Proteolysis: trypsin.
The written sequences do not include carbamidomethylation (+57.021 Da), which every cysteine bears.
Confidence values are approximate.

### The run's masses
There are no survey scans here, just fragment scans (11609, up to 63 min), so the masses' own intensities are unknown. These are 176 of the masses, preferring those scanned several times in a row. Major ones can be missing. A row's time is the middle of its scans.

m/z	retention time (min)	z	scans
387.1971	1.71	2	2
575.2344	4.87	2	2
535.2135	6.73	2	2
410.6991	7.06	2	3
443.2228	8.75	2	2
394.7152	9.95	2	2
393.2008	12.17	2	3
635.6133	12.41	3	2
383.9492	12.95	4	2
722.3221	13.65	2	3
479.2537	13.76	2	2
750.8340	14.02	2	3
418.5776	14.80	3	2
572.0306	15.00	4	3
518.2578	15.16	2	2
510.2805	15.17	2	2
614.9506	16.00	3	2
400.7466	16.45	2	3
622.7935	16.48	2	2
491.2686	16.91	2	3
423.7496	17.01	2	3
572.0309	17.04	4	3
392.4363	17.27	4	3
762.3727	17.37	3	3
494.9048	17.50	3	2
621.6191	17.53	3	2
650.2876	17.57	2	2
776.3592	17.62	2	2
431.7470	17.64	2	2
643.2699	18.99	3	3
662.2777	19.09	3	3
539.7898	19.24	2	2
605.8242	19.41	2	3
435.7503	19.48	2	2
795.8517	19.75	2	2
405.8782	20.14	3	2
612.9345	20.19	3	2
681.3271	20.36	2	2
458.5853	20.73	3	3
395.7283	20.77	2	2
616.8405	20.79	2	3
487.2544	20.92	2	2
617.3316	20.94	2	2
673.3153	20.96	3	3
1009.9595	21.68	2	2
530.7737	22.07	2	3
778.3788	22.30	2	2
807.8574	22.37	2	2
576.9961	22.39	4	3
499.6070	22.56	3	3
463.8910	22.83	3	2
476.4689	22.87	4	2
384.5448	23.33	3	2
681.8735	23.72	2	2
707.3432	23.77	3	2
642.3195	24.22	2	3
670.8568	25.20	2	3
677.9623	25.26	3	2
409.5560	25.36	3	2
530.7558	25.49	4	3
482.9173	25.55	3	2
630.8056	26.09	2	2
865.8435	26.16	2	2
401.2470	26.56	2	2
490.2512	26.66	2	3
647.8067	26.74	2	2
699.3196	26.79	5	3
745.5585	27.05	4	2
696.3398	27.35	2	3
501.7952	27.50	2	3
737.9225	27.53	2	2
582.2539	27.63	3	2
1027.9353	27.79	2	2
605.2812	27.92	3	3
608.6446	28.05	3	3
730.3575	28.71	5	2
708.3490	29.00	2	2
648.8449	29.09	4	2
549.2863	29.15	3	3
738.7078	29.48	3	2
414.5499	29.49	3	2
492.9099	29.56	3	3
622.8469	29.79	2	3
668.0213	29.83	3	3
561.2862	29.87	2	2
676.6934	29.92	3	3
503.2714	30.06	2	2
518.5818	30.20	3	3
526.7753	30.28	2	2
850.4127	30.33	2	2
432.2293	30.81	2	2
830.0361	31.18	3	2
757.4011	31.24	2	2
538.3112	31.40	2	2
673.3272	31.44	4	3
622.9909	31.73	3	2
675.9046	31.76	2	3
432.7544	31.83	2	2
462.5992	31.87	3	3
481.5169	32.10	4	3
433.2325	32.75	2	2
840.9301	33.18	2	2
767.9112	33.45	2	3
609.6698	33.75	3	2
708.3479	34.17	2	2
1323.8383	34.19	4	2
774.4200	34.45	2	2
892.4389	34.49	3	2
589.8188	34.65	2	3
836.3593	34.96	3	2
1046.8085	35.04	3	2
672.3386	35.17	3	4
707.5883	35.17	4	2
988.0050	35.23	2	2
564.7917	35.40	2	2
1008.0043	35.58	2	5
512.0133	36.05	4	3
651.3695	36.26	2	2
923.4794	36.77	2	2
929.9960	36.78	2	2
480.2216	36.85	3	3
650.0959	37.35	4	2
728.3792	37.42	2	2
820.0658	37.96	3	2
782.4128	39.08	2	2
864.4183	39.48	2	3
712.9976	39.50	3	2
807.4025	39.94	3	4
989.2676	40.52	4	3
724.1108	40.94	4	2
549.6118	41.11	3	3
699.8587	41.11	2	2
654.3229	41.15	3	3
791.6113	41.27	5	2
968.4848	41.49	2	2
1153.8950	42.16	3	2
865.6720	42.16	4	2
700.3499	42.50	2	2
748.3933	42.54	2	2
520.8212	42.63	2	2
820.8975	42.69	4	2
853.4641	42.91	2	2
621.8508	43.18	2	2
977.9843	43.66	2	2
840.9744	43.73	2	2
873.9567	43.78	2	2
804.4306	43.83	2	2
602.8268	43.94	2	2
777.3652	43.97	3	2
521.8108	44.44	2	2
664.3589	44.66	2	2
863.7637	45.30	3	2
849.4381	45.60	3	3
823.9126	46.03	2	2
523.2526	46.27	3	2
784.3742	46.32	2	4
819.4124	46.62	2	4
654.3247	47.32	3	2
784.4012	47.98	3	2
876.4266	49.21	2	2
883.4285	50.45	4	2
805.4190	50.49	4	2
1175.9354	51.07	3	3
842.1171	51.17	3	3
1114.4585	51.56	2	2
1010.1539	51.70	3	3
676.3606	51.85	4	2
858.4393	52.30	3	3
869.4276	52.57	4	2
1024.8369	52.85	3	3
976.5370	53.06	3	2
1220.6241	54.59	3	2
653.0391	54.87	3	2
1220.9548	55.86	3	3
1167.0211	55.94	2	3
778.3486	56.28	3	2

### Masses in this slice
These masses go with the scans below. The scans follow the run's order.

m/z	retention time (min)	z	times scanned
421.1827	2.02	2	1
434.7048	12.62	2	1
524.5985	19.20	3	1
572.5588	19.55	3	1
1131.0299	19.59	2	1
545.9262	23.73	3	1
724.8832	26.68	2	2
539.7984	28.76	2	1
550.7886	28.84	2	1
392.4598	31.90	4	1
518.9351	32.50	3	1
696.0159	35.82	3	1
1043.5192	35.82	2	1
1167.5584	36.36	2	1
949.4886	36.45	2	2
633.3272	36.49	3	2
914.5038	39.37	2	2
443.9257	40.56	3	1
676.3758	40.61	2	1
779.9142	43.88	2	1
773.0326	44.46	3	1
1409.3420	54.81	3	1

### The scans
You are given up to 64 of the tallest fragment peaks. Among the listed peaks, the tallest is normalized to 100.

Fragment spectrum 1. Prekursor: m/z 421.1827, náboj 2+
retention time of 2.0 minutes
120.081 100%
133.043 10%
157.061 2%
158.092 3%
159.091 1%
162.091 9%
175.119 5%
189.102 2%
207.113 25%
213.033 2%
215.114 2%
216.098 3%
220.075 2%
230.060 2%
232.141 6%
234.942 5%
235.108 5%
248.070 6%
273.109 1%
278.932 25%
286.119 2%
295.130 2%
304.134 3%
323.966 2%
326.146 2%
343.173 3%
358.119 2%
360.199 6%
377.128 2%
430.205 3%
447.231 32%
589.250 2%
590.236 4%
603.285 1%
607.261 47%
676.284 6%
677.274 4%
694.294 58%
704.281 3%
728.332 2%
Matched peaks: {"175.119": "y1", "232.141": "y2", "360.199": "y3", "447.231": "y4", "607.261": "y5", "304.134": "y5 2+", "694.294": "y6", "235.108": "b2", "158.092": "y1-NH3", "215.114": "y2-NH3", "343.173": "y3-NH3", "430.205": "y4-NH3", "589.250": "y5-H2O", "590.236": "y5-NH3", "295.130": "y5-H2O 2+", "676.284": "y6-H2O", "677.274": "y6-NH3", "377.128": "b3-H2O", "207.113": "a2", "216.098": "int. SQ", "220.075": "int. SC-CO", "230.060": "int. SC-H2O", "248.070": "int. SC", "120.081": "Imm-F", "133.043": "Imm-C(cam)"}
Candidate: FSCSQGR
Est. probability: 0.99

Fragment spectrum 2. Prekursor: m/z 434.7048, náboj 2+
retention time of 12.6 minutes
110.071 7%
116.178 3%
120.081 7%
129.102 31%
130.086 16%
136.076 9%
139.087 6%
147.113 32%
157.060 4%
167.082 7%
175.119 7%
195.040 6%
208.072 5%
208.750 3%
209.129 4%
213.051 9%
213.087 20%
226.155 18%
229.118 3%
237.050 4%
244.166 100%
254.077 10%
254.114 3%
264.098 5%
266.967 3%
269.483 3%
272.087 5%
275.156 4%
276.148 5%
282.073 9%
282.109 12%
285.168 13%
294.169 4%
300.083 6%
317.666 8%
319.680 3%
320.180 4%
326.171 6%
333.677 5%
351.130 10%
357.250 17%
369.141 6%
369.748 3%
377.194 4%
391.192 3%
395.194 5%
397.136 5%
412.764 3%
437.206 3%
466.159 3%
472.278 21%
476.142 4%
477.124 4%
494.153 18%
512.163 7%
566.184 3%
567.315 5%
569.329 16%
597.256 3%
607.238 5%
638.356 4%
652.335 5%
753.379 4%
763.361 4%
Matched peaks: {"147.113": "y1", "244.166": "y2", "357.250": "y3", "472.278": "y4", "569.329": "y5", "285.168": "y5 2+", "638.356": "y6", "319.680": "y6 2+", "753.379": "y7", "377.194": "y7 2+", "300.083": "b3", "397.136": "b4", "512.163": "b5", "129.102": "y1-H2O", "130.086": "y1-NH3", "226.155": "y2-H2O", "213.051": "b2-H2O", "282.073": "b3-H2O", "494.153": "b5-H2O", "607.238": "b6-H2O", "272.087": "a3", "369.141": "a4", "139.087": "int. S(-18.01)P-CO", "167.082": "int. S(-18.01)P", "213.087": "int. PD", "229.118": "int. DL", "264.098": "int. DS(-18.01)P-H2O", "282.109": "int. DS(-18.01)P", "326.171": "int. PDL", "395.194": "int. S(-18.01)PDL"}
Candidate: DDS(-18.01)PDLPK
Est. probability: 0.50
Runners-up: DD(-18.01)SPDLPK (confidence 0.30); D(-18.01)DSPDLPK (confidence 0.10)

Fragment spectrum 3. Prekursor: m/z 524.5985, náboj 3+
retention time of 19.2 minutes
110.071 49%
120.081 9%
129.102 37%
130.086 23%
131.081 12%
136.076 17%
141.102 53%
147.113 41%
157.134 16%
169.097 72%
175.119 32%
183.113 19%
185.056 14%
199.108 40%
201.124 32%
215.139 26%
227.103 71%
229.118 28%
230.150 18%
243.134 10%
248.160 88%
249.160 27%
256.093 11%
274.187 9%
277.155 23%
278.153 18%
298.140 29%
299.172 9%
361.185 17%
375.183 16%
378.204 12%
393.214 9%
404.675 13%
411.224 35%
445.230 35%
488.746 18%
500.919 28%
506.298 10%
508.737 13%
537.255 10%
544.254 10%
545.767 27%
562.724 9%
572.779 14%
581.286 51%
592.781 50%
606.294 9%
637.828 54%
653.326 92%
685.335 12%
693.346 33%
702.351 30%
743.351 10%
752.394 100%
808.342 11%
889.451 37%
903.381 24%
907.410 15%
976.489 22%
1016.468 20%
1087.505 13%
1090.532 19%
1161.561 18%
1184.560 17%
Matched peaks: {"175.119": "y1", "274.187": "y2", "653.326": "y5", "752.394": "y6", "889.451": "y7", "445.230": "y7 2+", "976.489": "y8", "488.746": "y8 2+", "1090.532": "y9", "545.767": "y9 2+", "1161.561": "y10", "581.286": "y10 2+", "637.828": "y11 2+", "702.351": "y12 2+", "500.919": "y13 3+", "169.097": "b2", "298.140": "b3", "411.224": "b4", "606.294": "b11 2+", "537.255": "y9-NH3 2+", "693.346": "y12-H2O 2+", "393.214": "b4-H2O", "141.102": "a2", "199.108": "int. PE-CO", "215.139": "int. EI-CO", "227.103": "int. PE", "243.134": "int. EI", "299.172": "int. IAN", "110.071": "Imm-H", "136.076": "Imm-Y"}
Candidate: APEIANSHVEYSVR
Est. probability: 0.99
Apparently also in the isolation window: LDSAPAICHDNVMK (3+), giving y1 147.113, b2 229.118, y2 278.153, y6 743.351, y7 903.381, y8 1016.468, y9 1087.505, y10 1184.560

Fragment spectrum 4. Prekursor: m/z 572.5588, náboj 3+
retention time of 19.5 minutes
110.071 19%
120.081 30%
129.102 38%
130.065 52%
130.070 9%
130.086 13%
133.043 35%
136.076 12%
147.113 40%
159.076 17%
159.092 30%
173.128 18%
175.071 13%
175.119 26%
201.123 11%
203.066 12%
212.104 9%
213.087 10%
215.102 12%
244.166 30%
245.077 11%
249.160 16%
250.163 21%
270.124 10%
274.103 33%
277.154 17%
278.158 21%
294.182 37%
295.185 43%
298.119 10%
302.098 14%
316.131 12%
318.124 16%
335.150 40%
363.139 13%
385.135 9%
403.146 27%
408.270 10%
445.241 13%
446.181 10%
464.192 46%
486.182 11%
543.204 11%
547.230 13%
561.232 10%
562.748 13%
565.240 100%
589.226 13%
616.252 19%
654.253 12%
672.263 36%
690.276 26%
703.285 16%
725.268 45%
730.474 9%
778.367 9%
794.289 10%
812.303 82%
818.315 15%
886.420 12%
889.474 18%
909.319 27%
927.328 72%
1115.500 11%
Matched peaks: {"175.119": "y1", "335.150": "y2", "464.192": "y3", "565.240": "y4", "725.268": "y5", "363.139": "y5 2+", "812.303": "y6", "927.328": "y7", "159.076": "b2", "274.103": "b3", "403.146": "b4", "589.226": "b5", "690.276": "b6", "318.124": "y2-NH3", "446.181": "y3-H2O", "547.230": "y4-H2O", "794.289": "y6-H2O", "909.319": "y7-H2O", "385.135": "b4-H2O", "672.263": "b6-H2O", "561.232": "a5", "173.128": "int. TV-CO", "175.071": "int. DS-CO", "201.123": "int. TV", "203.066": "int. DS", "215.102": "int. VD", "245.077": "int. DE", "298.119": "int. EW-H2O", "302.098": "int. GDE", "316.131": "int. EW", "133.043": "Imm-C(cam)", "159.092": "Imm-W"}
Candidate: TGDEWTVDSCTECR
Est. probability: 0.99

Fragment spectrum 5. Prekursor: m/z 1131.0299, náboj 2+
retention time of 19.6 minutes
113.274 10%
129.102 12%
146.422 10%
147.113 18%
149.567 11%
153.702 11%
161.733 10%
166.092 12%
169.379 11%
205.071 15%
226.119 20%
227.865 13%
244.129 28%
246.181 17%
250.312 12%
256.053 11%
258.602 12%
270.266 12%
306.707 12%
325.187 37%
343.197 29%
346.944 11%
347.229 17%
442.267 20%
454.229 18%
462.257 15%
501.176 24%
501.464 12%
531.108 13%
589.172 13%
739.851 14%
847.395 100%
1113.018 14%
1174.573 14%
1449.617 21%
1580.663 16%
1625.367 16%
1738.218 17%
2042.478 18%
Matched peaks: {"147.113": "y1", "246.181": "y2", "347.229": "y3", "462.257": "y4", "847.395": "y7", "1449.617": "y12", "244.129": "b2", "343.197": "b3", "442.267": "b4", "129.102": "y1-H2O", "226.119": "b2-H2O", "325.187": "b3-H2O", "501.176": "int. PCQD"}
Candidate: DKVVQLEANCQEPCQDTVK
Est. probability: 0.99

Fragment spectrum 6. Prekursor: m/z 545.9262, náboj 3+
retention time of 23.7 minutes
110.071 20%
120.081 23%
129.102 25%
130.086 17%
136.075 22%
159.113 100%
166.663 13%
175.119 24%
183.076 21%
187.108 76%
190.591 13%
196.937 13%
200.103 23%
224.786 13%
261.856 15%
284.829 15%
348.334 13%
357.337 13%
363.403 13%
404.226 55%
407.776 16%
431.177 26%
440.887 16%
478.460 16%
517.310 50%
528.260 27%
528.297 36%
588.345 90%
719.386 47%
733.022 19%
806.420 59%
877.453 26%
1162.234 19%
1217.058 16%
Matched peaks: {"175.119": "y1", "404.226": "y3", "517.310": "y4", "588.345": "y5", "719.386": "y6", "806.420": "y7", "877.453": "y8", "187.108": "b2", "431.177": "b4", "159.113": "a2", "200.103": "int. AQ"}
Candidate: SVEDAQEASMALTQR
Est. probability: 0.99

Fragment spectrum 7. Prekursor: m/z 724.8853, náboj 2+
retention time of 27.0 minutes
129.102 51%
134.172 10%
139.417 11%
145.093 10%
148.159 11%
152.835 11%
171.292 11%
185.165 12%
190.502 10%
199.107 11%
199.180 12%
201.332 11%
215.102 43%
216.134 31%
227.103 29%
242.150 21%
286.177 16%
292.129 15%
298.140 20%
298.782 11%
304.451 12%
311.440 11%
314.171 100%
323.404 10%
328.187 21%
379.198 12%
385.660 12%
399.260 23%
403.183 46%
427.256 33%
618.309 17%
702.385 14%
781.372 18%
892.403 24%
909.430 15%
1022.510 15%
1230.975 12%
Matched peaks: {"403.183": "y4", "618.309": "y6", "781.372": "y7", "909.430": "y8", "1022.510": "y9", "215.102": "b2", "314.171": "b3", "427.256": "b4", "892.403": "y8-NH3", "286.177": "a3", "399.260": "a4", "199.107": "int. PE-CO", "216.134": "int. SK", "227.103": "int. PE", "242.150": "int. IQ", "292.129": "int. QY", "298.140": "int. PEA", "328.187": "int. DVL", "379.198": "int. YSK"}
Candidate: VDVLIQYSKPEAS
Est. probability: 0.99

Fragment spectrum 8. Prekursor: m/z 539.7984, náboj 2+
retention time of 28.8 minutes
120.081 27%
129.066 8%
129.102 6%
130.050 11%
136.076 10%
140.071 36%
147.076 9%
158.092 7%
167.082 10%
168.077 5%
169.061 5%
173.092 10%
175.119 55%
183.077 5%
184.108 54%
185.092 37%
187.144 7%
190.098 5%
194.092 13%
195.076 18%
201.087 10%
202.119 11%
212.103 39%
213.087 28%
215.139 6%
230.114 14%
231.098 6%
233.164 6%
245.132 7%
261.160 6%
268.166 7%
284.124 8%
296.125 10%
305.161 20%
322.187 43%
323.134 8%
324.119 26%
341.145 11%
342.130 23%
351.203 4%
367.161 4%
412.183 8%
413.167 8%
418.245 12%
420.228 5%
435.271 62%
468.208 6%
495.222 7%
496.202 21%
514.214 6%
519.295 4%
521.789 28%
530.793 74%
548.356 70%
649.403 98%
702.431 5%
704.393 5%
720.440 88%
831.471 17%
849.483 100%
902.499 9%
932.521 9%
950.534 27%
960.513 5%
Matched peaks: {"175.119": "y1", "322.187": "y2", "435.271": "y3", "548.356": "y4", "649.403": "y5", "720.440": "y6", "849.483": "y7", "950.534": "y8", "230.114": "b2", "158.092": "y1-NH3", "305.161": "y2-NH3", "418.245": "y3-NH3", "702.431": "y6-H2O", "831.471": "y7-H2O", "932.521": "y8-H2O", "212.103": "b2-H2O", "213.087": "b2-NH3", "341.145": "b3-H2O", "342.130": "b3-NH3", "412.183": "b4-H2O", "413.167": "b4-NH3", "514.214": "b5-NH3", "202.119": "a2", "530.793": "prec-H2O 2+", "173.092": "int. AT", "183.077": "int. EA-H2O", "187.144": "int. TL-CO", "201.087": "int. EA", "215.139": "int. TL", "231.098": "int. TE", "233.164": "int. LF-CO", "261.160": "int. LF", "120.081": "Imm-F"}
Candidate: QTEATLLFR
Est. probability: 0.99

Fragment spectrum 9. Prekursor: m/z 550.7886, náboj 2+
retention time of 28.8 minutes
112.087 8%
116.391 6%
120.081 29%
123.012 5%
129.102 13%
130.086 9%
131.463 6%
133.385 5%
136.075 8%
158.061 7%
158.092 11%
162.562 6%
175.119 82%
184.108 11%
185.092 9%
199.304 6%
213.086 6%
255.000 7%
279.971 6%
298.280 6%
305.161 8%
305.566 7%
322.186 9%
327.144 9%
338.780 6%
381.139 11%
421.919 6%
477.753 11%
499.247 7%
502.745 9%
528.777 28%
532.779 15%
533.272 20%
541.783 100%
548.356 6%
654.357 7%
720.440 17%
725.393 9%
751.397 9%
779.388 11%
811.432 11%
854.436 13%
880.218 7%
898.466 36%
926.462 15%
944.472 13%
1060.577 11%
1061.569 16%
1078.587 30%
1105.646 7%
Against scan 8, this peptide measures about 21.98 Da heavier. Recurring here: that scan's y1, y2, y4 and y6.
Matched peaks: {"175.119": "y1", "322.186": "y2", "548.356": "y4", "720.440": "y6", "381.139": "b3", "779.388": "b7", "926.462": "b8", "158.092": "y1-NH3", "305.161": "y2-NH3", "854.436": "y7-NH3", "477.753": "y8-H2O 2+", "213.086": "b2-NH3", "751.397": "a7", "898.466": "a8", "541.783": "prec-H2O 2+", "112.087": "Imm-R-NH3", "120.081": "Imm-F"}
Candidate: QTEATLLFR with a sodium ion in place of a proton (+21.982 Da); the site is not settled
Est. probability: 0.90

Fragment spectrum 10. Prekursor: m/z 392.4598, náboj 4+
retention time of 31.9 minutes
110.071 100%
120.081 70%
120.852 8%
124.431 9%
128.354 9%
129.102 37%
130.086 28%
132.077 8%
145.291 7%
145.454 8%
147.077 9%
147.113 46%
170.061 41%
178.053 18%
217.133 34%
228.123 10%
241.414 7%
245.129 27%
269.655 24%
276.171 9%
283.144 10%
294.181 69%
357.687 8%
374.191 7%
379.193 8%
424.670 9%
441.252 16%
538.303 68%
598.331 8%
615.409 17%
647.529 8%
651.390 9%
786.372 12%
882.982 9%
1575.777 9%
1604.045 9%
Matched peaks: {"147.113": "y1", "294.181": "y2", "441.252": "y3", "538.303": "y4", "269.655": "y4 2+", "651.390": "y5", "129.102": "y1-H2O", "130.086": "y1-NH3", "276.171": "y2-H2O", "217.133": "int. PF-CO", "245.129": "int. PF", "110.071": "Imm-H", "120.081": "Imm-F"}
Candidate: NQNAHTIHLPFFK
Est. probability: 0.90

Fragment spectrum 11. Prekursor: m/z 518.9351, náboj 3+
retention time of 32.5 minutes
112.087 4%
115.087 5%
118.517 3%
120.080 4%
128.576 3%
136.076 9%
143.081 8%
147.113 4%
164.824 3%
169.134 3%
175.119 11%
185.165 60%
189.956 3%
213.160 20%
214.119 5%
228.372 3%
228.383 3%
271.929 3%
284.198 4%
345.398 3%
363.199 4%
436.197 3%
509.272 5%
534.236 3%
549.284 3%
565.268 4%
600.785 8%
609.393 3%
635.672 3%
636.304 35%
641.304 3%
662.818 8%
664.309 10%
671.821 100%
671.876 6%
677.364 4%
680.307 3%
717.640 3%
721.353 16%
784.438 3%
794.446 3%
Matched peaks: {"175.119": "y1", "363.199": "y3", "565.268": "y9 2+", "600.785": "y10 2+", "636.304": "y11 2+", "671.821": "y12 2+", "721.353": "y13 2+", "213.160": "b2", "284.198": "b3", "662.818": "y12-H2O 2+", "185.165": "a2", "115.087": "int. AA-CO", "143.081": "int. AA", "214.119": "int. AAA", "112.087": "Imm-R-NH3"}
Candidate: LVAAASTWLQETSR, carrying a sodium ion in place of a proton (+21.982 Da) at an undetermined site
Est. probability: 0.90

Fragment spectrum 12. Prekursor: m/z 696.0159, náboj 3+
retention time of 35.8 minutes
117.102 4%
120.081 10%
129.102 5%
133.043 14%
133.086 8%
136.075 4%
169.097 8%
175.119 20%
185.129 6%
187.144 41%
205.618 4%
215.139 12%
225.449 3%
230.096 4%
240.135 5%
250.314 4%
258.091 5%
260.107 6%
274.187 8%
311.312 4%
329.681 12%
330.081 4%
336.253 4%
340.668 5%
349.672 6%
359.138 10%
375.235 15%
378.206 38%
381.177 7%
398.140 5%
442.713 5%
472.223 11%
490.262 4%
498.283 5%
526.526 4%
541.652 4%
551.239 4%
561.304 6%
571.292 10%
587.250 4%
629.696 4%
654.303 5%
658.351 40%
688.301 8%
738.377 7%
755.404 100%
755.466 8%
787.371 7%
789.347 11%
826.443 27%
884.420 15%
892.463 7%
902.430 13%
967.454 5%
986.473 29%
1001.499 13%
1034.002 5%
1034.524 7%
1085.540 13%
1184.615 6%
Matched peaks: {"175.119": "y1", "375.235": "y3", "490.262": "y4", "561.304": "y5", "658.351": "y6", "329.681": "y6 2+", "755.404": "y7", "378.206": "y7 2+", "826.443": "y8", "986.473": "y9", "1085.540": "y10", "1184.615": "y11", "215.139": "b2", "688.301": "b6", "789.347": "b7", "902.430": "b8", "1001.499": "b9", "738.377": "y7-NH3", "884.420": "b8-H2O", "187.144": "a2", "169.097": "int. AP", "230.096": "int. PC-CO", "258.091": "int. PC", "260.107": "int. VC", "359.138": "int. PCT", "381.177": "int. PPAD", "472.223": "int. PCTL", "571.292": "int. PCTLV", "133.043": "Imm-C(cam)"}
Candidate: TLTDPCTLVVCAPPADSLR
Est. probability: 0.99

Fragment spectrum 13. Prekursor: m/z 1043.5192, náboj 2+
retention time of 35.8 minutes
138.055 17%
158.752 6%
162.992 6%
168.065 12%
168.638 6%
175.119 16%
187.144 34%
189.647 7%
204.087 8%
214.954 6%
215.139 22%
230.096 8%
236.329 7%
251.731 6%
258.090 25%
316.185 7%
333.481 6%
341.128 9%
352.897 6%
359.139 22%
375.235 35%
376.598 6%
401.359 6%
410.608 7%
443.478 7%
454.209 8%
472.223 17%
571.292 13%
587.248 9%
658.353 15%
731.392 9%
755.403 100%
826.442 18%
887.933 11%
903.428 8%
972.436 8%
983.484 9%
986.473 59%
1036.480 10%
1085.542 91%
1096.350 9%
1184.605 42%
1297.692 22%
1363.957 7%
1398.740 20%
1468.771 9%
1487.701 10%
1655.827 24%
The same neutral mass as scan 12, at another charge and at about the same time. The peaks in common include that scan's y1, y3, y6, y7, y8, y9, y10 and y11.
Matched peaks: {"175.119": "y1", "375.235": "y3", "658.353": "y6", "755.403": "y7", "826.442": "y8", "986.473": "y9", "1085.542": "y10", "1184.605": "y11", "1297.692": "y12", "1398.740": "y13", "1655.827": "y15", "215.139": "b2", "316.185": "b3", "983.484": "b9-H2O", "187.144": "a2", "230.096": "int. PC-CO", "258.090": "int. PC", "341.128": "int. PCT-H2O", "359.139": "int. PCT", "472.223": "int. PCTL", "571.292": "int. PCTLV"}
Candidate: TLTDPCTLVVCAPPADSLR
Est. probability: 0.99

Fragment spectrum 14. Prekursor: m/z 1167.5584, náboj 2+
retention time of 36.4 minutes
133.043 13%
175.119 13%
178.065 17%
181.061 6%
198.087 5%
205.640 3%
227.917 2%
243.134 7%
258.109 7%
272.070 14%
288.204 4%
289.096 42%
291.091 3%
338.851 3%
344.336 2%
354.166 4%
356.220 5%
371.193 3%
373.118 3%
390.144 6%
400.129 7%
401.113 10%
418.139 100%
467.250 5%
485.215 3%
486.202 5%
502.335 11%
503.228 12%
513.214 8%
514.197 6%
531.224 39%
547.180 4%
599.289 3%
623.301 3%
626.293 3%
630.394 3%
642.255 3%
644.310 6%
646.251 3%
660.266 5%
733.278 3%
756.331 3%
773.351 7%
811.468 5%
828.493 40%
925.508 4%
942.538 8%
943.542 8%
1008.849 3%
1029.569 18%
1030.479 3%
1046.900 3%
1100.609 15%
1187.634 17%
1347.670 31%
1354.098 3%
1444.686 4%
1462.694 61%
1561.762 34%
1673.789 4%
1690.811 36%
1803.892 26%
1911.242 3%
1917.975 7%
Matched peaks: {"175.119": "y1", "288.204": "y2", "502.335": "y4", "630.394": "y5", "828.493": "y7", "942.538": "y8", "1029.569": "y9", "1100.609": "y10", "1187.634": "y11", "1347.670": "y12", "1462.694": "y13", "1561.762": "y14", "1690.811": "y15", "1803.892": "y16", "289.096": "b2", "418.139": "b3", "531.224": "b4", "644.310": "b5", "773.351": "b6", "811.468": "y7-NH3", "925.508": "y8-NH3", "1444.686": "y13-H2O", "1673.789": "y15-NH3", "272.070": "b2-NH3", "400.129": "b3-H2O", "401.113": "b3-NH3", "513.214": "b4-H2O", "514.197": "b4-NH3", "626.293": "b5-H2O", "133.043": "a1", "390.144": "a3", "503.228": "a4", "243.134": "int. EI", "258.109": "int. QE", "356.220": "int. EIL", "371.193": "int. QEI", "943.542": "y8 13C"}
Candidate: CQEILEVDCSASNPTQTLLR
Est. probability: 0.99

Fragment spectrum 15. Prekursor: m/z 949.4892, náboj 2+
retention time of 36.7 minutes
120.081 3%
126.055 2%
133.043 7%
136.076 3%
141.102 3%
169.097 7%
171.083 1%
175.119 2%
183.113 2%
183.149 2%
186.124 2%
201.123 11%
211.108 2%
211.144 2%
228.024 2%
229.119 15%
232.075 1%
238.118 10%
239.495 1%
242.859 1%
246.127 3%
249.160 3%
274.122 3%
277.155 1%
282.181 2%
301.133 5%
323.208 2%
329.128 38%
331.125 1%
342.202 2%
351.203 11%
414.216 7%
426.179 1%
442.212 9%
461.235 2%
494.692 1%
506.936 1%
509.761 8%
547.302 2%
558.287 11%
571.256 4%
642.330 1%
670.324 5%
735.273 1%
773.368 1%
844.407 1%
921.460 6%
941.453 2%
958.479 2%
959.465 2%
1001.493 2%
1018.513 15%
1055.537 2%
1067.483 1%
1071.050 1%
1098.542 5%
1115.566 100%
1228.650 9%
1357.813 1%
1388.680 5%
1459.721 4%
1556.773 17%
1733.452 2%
Matched peaks: {"175.119": "y1", "547.302": "y5", "921.460": "y8", "461.235": "y8 2+", "1018.513": "y9", "509.761": "y9 2+", "1115.566": "y10", "558.287": "y10 2+", "1228.650": "y11", "1388.680": "y12", "1459.721": "y13", "1556.773": "y14", "229.119": "b2", "342.202": "b3", "670.324": "b6", "1001.493": "y9-NH3", "1098.542": "y10-NH3", "211.108": "b2-H2O", "201.123": "a2", "642.330": "a6", "141.102": "int. PA-CO", "169.097": "int. PA", "183.149": "int. IP-CO", "211.144": "int. IP", "232.075": "int. AC", "246.127": "int. CL-CO", "274.122": "int. CL", "282.181": "int. IPA", "329.128": "int. PAC", "442.212": "int. IPAC", "133.043": "Imm-C(cam)", "136.076": "Imm-Y"}
Candidate: EVIPACLPPPNYMVAAR
Est. probability: 0.99

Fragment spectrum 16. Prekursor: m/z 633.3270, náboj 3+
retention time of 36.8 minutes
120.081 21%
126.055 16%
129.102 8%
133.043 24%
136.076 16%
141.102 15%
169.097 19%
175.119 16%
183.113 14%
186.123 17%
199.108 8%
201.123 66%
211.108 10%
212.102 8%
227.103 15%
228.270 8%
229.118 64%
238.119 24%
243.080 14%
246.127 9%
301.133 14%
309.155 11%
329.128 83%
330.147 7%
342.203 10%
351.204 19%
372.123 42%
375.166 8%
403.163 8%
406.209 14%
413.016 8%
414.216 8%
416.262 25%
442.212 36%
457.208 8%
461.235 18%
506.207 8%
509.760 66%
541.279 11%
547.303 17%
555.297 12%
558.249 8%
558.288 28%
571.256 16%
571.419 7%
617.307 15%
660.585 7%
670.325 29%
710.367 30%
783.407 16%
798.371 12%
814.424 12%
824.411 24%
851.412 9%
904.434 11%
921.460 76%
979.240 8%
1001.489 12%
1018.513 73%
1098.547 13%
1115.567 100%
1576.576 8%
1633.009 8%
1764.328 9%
The same neutral mass as scan 15, in a different charge state and at about the same time. The peaks in common include scan 15's y1, y5, y8, y8 2+, y9, y9 2+, y10 and y10 2+.
Matched peaks: {"175.119": "y1", "416.262": "y4", "547.303": "y5", "710.367": "y6", "824.411": "y7", "921.460": "y8", "461.235": "y8 2+", "1018.513": "y9", "509.760": "y9 2+", "1115.567": "y10", "558.288": "y10 2+", "229.118": "b2", "342.203": "b3", "670.325": "b6", "783.407": "b7", "904.434": "y8-NH3", "1001.489": "y9-NH3", "1098.547": "y10-NH3", "211.108": "b2-H2O", "201.123": "a2", "141.102": "int. PA-CO", "169.097": "int. PA", "212.102": "int. PN", "309.155": "int. PPN", "329.128": "int. PAC", "375.166": "int. PNY", "406.209": "int. PPPN", "442.212": "int. IPAC", "506.207": "int. PNYM", "133.043": "Imm-C(cam)", "136.076": "Imm-Y"}
Candidate: EVIPACLPPPNYMVAAR
Est. probability: 0.99

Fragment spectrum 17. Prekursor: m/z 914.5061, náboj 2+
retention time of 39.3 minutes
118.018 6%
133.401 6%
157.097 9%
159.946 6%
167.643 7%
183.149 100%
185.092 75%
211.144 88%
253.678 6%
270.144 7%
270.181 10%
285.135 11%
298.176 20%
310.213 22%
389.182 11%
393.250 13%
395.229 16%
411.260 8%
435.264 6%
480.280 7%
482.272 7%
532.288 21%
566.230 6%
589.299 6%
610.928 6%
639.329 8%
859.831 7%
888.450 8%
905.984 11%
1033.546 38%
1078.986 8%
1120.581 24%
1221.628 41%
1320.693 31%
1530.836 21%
Matched peaks: {"532.288": "y4", "1033.546": "y8", "1120.581": "y9", "1221.628": "y10", "1320.693": "y11", "1530.836": "y13", "185.092": "b2", "298.176": "b3", "395.229": "b4", "157.097": "a2", "270.181": "a3", "905.984": "prec-NH3 2+", "183.149": "int. IP-CO", "211.144": "int. IP", "285.135": "int. HF", "310.213": "int. PIV", "389.182": "int. PYQ", "411.260": "int. PIVT", "639.329": "int. PYQIH"}
Candidate: (+26.02)-TGIPIVTSPYQIHFTK
Est. probability: 0.60

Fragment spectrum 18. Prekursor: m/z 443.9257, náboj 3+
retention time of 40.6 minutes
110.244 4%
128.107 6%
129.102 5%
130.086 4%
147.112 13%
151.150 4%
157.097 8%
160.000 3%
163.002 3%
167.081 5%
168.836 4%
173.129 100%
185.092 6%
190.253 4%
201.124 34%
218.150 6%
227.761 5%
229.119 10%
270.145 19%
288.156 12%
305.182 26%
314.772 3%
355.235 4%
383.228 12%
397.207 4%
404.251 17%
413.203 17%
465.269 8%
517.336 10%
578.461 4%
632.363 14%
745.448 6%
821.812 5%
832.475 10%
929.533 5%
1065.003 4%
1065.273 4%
Matched peaks: {"147.112": "y1", "218.150": "y2", "305.182": "y3", "404.251": "y4", "517.336": "y5", "632.363": "y6", "745.448": "y7", "832.475": "y8", "929.533": "y9", "465.269": "y9 2+", "201.124": "b2", "288.156": "b3", "129.102": "y1-H2O", "130.086": "y1-NH3", "270.145": "b3-H2O", "383.228": "b4-H2O", "173.129": "a2", "157.097": "int. PS-CO", "167.081": "int. PS-H2O", "185.092": "int. PS", "229.119": "int. LD", "413.203": "int. PSLD"}
Candidate: SISLPSLDLVSAK
Est. probability: 0.99

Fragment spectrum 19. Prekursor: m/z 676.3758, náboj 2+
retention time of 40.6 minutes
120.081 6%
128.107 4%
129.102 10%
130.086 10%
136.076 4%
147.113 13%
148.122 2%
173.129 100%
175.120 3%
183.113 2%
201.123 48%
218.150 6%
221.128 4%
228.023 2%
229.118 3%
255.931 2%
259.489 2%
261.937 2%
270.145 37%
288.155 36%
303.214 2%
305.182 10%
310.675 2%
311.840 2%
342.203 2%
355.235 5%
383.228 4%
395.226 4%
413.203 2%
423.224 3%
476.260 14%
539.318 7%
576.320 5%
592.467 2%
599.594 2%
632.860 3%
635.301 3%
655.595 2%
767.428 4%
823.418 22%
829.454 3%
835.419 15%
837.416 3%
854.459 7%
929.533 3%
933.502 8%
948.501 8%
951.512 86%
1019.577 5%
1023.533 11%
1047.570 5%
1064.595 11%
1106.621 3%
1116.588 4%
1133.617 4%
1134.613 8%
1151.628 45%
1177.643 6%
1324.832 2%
Against scan 18, the neutral mass is about 21.98 Da heavier. The peaks in common include that scan's b2, b3, y1, y2 and y3. Moved by the same mass, divided by the ion's charge: that scan's y7 to 767.428, y8 to 854.459, y9 to 951.512, y9 2+ to 476.260.
Matched peaks: {"147.113": "y1", "218.150": "y2", "305.182": "y3", "767.428": "y7", "854.459": "y8", "951.512": "y9", "476.260": "y9 2+", "1064.595": "y10", "1151.628": "y11", "576.320": "y11 2+", "632.860": "y12 2+", "201.123": "b2", "288.155": "b3", "835.419": "b8", "948.501": "b9", "1047.570": "b10", "129.102": "y1-H2O", "130.086": "y1-NH3", "933.502": "y9-H2O", "1133.617": "y11-H2O", "183.113": "b2-H2O", "270.145": "b3-H2O", "383.228": "b4-H2O", "1116.588": "b11-H2O", "173.129": "a2", "1019.577": "a10"}
Candidate: SISLPSLDLVSAK, carrying a sodium ion in place of a proton (+21.982 Da) at an undetermined site
Est. probability: 0.90

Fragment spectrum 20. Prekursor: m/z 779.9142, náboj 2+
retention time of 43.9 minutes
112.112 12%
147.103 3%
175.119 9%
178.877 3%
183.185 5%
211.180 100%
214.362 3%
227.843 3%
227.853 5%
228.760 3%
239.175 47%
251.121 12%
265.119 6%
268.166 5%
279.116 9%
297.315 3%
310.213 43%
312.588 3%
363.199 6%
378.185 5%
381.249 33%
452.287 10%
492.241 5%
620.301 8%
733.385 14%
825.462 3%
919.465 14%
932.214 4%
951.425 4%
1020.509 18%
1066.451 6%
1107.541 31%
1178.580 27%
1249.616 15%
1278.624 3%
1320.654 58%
Matched peaks: {"175.119": "y1", "363.199": "y3", "492.241": "y4", "620.301": "y5", "733.385": "y6", "919.465": "y7", "1020.509": "y8", "1107.541": "y9", "1178.580": "y10", "1249.616": "y11", "1320.654": "y12", "239.175": "b2", "310.213": "b3", "381.249": "b4", "452.287": "b5", "112.112": "a1", "211.180": "a2"}
Candidate: (+26.02)-LVAAASTWLQETSR
Est. probability: 0.85

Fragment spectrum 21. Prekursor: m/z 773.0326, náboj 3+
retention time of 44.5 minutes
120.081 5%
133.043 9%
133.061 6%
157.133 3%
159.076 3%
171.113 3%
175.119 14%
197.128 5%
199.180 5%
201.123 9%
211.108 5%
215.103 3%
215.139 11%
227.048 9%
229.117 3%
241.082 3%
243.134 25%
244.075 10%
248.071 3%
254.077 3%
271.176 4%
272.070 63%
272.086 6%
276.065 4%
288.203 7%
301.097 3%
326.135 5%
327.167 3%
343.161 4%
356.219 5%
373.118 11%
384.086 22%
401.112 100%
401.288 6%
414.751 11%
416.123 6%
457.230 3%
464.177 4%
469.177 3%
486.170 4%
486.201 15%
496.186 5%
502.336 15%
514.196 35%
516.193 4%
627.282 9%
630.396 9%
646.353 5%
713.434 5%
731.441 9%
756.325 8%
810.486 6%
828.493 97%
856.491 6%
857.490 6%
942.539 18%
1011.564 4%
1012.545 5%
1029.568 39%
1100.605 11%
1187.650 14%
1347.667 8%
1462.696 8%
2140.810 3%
Relative to scan 14, the neutral mass is about 17.03 Da lighter. Shared peaks include that scan's y4, y5, y7, y8, y9, y10, y12 and y13. Moved by the same mass: that scan's b2 to 272.070, b3 to 401.112, b4 to 514.196, b5 to 627.282, b6 to 756.325.
Matched peaks: {"175.119": "y1", "288.203": "y2", "401.288": "y3", "502.336": "y4", "630.396": "y5", "731.441": "y6", "828.493": "y7", "414.751": "y7 2+", "942.539": "y8", "1029.568": "y9", "1100.605": "y10", "1347.667": "y12", "1462.696": "y13", "272.070": "b2", "401.112": "b3", "514.196": "b4", "627.282": "b5", "756.325": "b6", "271.176": "y2-NH3", "713.434": "y6-H2O", "810.486": "y7-H2O", "1011.564": "y9-H2O", "1012.545": "y9-NH3", "384.086": "b3-NH3", "496.186": "b4-H2O", "133.043": "a1", "244.075": "a2", "373.118": "a3", "486.201": "a4", "159.076": "int. SA", "197.128": "int. TL-H2O", "201.123": "int. EV-CO", "211.108": "int. EV-H2O", "215.103": "int. VD", "215.139": "int. TL", "229.117": "int. EV", "241.082": "int. Q(-17.03)E", "243.134": "int. EI", "248.071": "int. CS", "276.065": "int. DC", "327.167": "int. PTQ", "356.219": "int. EIL", "457.230": "int. LEVD"}
Candidate: CQ(-17.03)EILEVDCSASNPTQTLLR
Est. probability: 0.75

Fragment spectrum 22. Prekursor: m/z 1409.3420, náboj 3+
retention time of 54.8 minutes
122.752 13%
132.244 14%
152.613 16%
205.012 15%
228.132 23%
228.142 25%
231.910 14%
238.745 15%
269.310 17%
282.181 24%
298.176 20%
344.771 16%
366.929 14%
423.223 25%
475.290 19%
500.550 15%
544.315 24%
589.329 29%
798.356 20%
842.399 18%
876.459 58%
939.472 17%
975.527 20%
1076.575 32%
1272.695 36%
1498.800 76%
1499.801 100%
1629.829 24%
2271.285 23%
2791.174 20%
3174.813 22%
Matched peaks: no assignments
Candidate: no reliable match

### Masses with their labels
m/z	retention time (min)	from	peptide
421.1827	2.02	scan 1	FSCSQGR
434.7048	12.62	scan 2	DDS(-18.01)PDLPK (site uncertain)
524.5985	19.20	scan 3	APEIANSHVEYSVR
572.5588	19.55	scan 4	TGDEWTVDSCTECR
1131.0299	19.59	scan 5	DKVVQLEANCQEPCQDTVK
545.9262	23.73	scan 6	SVEDAQEASMALTQR
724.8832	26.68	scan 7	VDVLIQYSKPEAS
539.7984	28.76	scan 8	QTEATLLFR
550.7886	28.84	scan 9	QTEATLLFR, carrying a sodium ion in place of a proton (+21.982 Da) at an undetermined site
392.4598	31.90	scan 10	NQNAHTIHLPFFK
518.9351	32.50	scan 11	LVAAASTWLQETSR with a sodium ion in place of a proton (+21.982 Da) (unlocalised)
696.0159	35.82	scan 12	TLTDPCTLVVCAPPADSLR
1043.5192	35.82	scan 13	TLTDPCTLVVCAPPADSLR
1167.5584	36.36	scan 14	CQEILEVDCSASNPTQTLLR
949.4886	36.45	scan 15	EVIPACLPPPNYMVAAR
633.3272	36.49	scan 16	EVIPACLPPPNYMVAAR
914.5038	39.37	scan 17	(+26.02)-TGIPIVTSPYQIHFTK (uncertain)
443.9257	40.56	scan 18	SISLPSLDLVSAK
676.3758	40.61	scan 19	SISLPSLDLVSAK with a sodium ion in place of a proton (+21.982 Da) (unlocalised)
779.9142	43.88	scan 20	(+26.02)-LVAAASTWLQETSR
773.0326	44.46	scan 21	CQ(-17.03)EILEVDCSASNPTQTLLR (uncertain)
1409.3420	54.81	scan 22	not assigned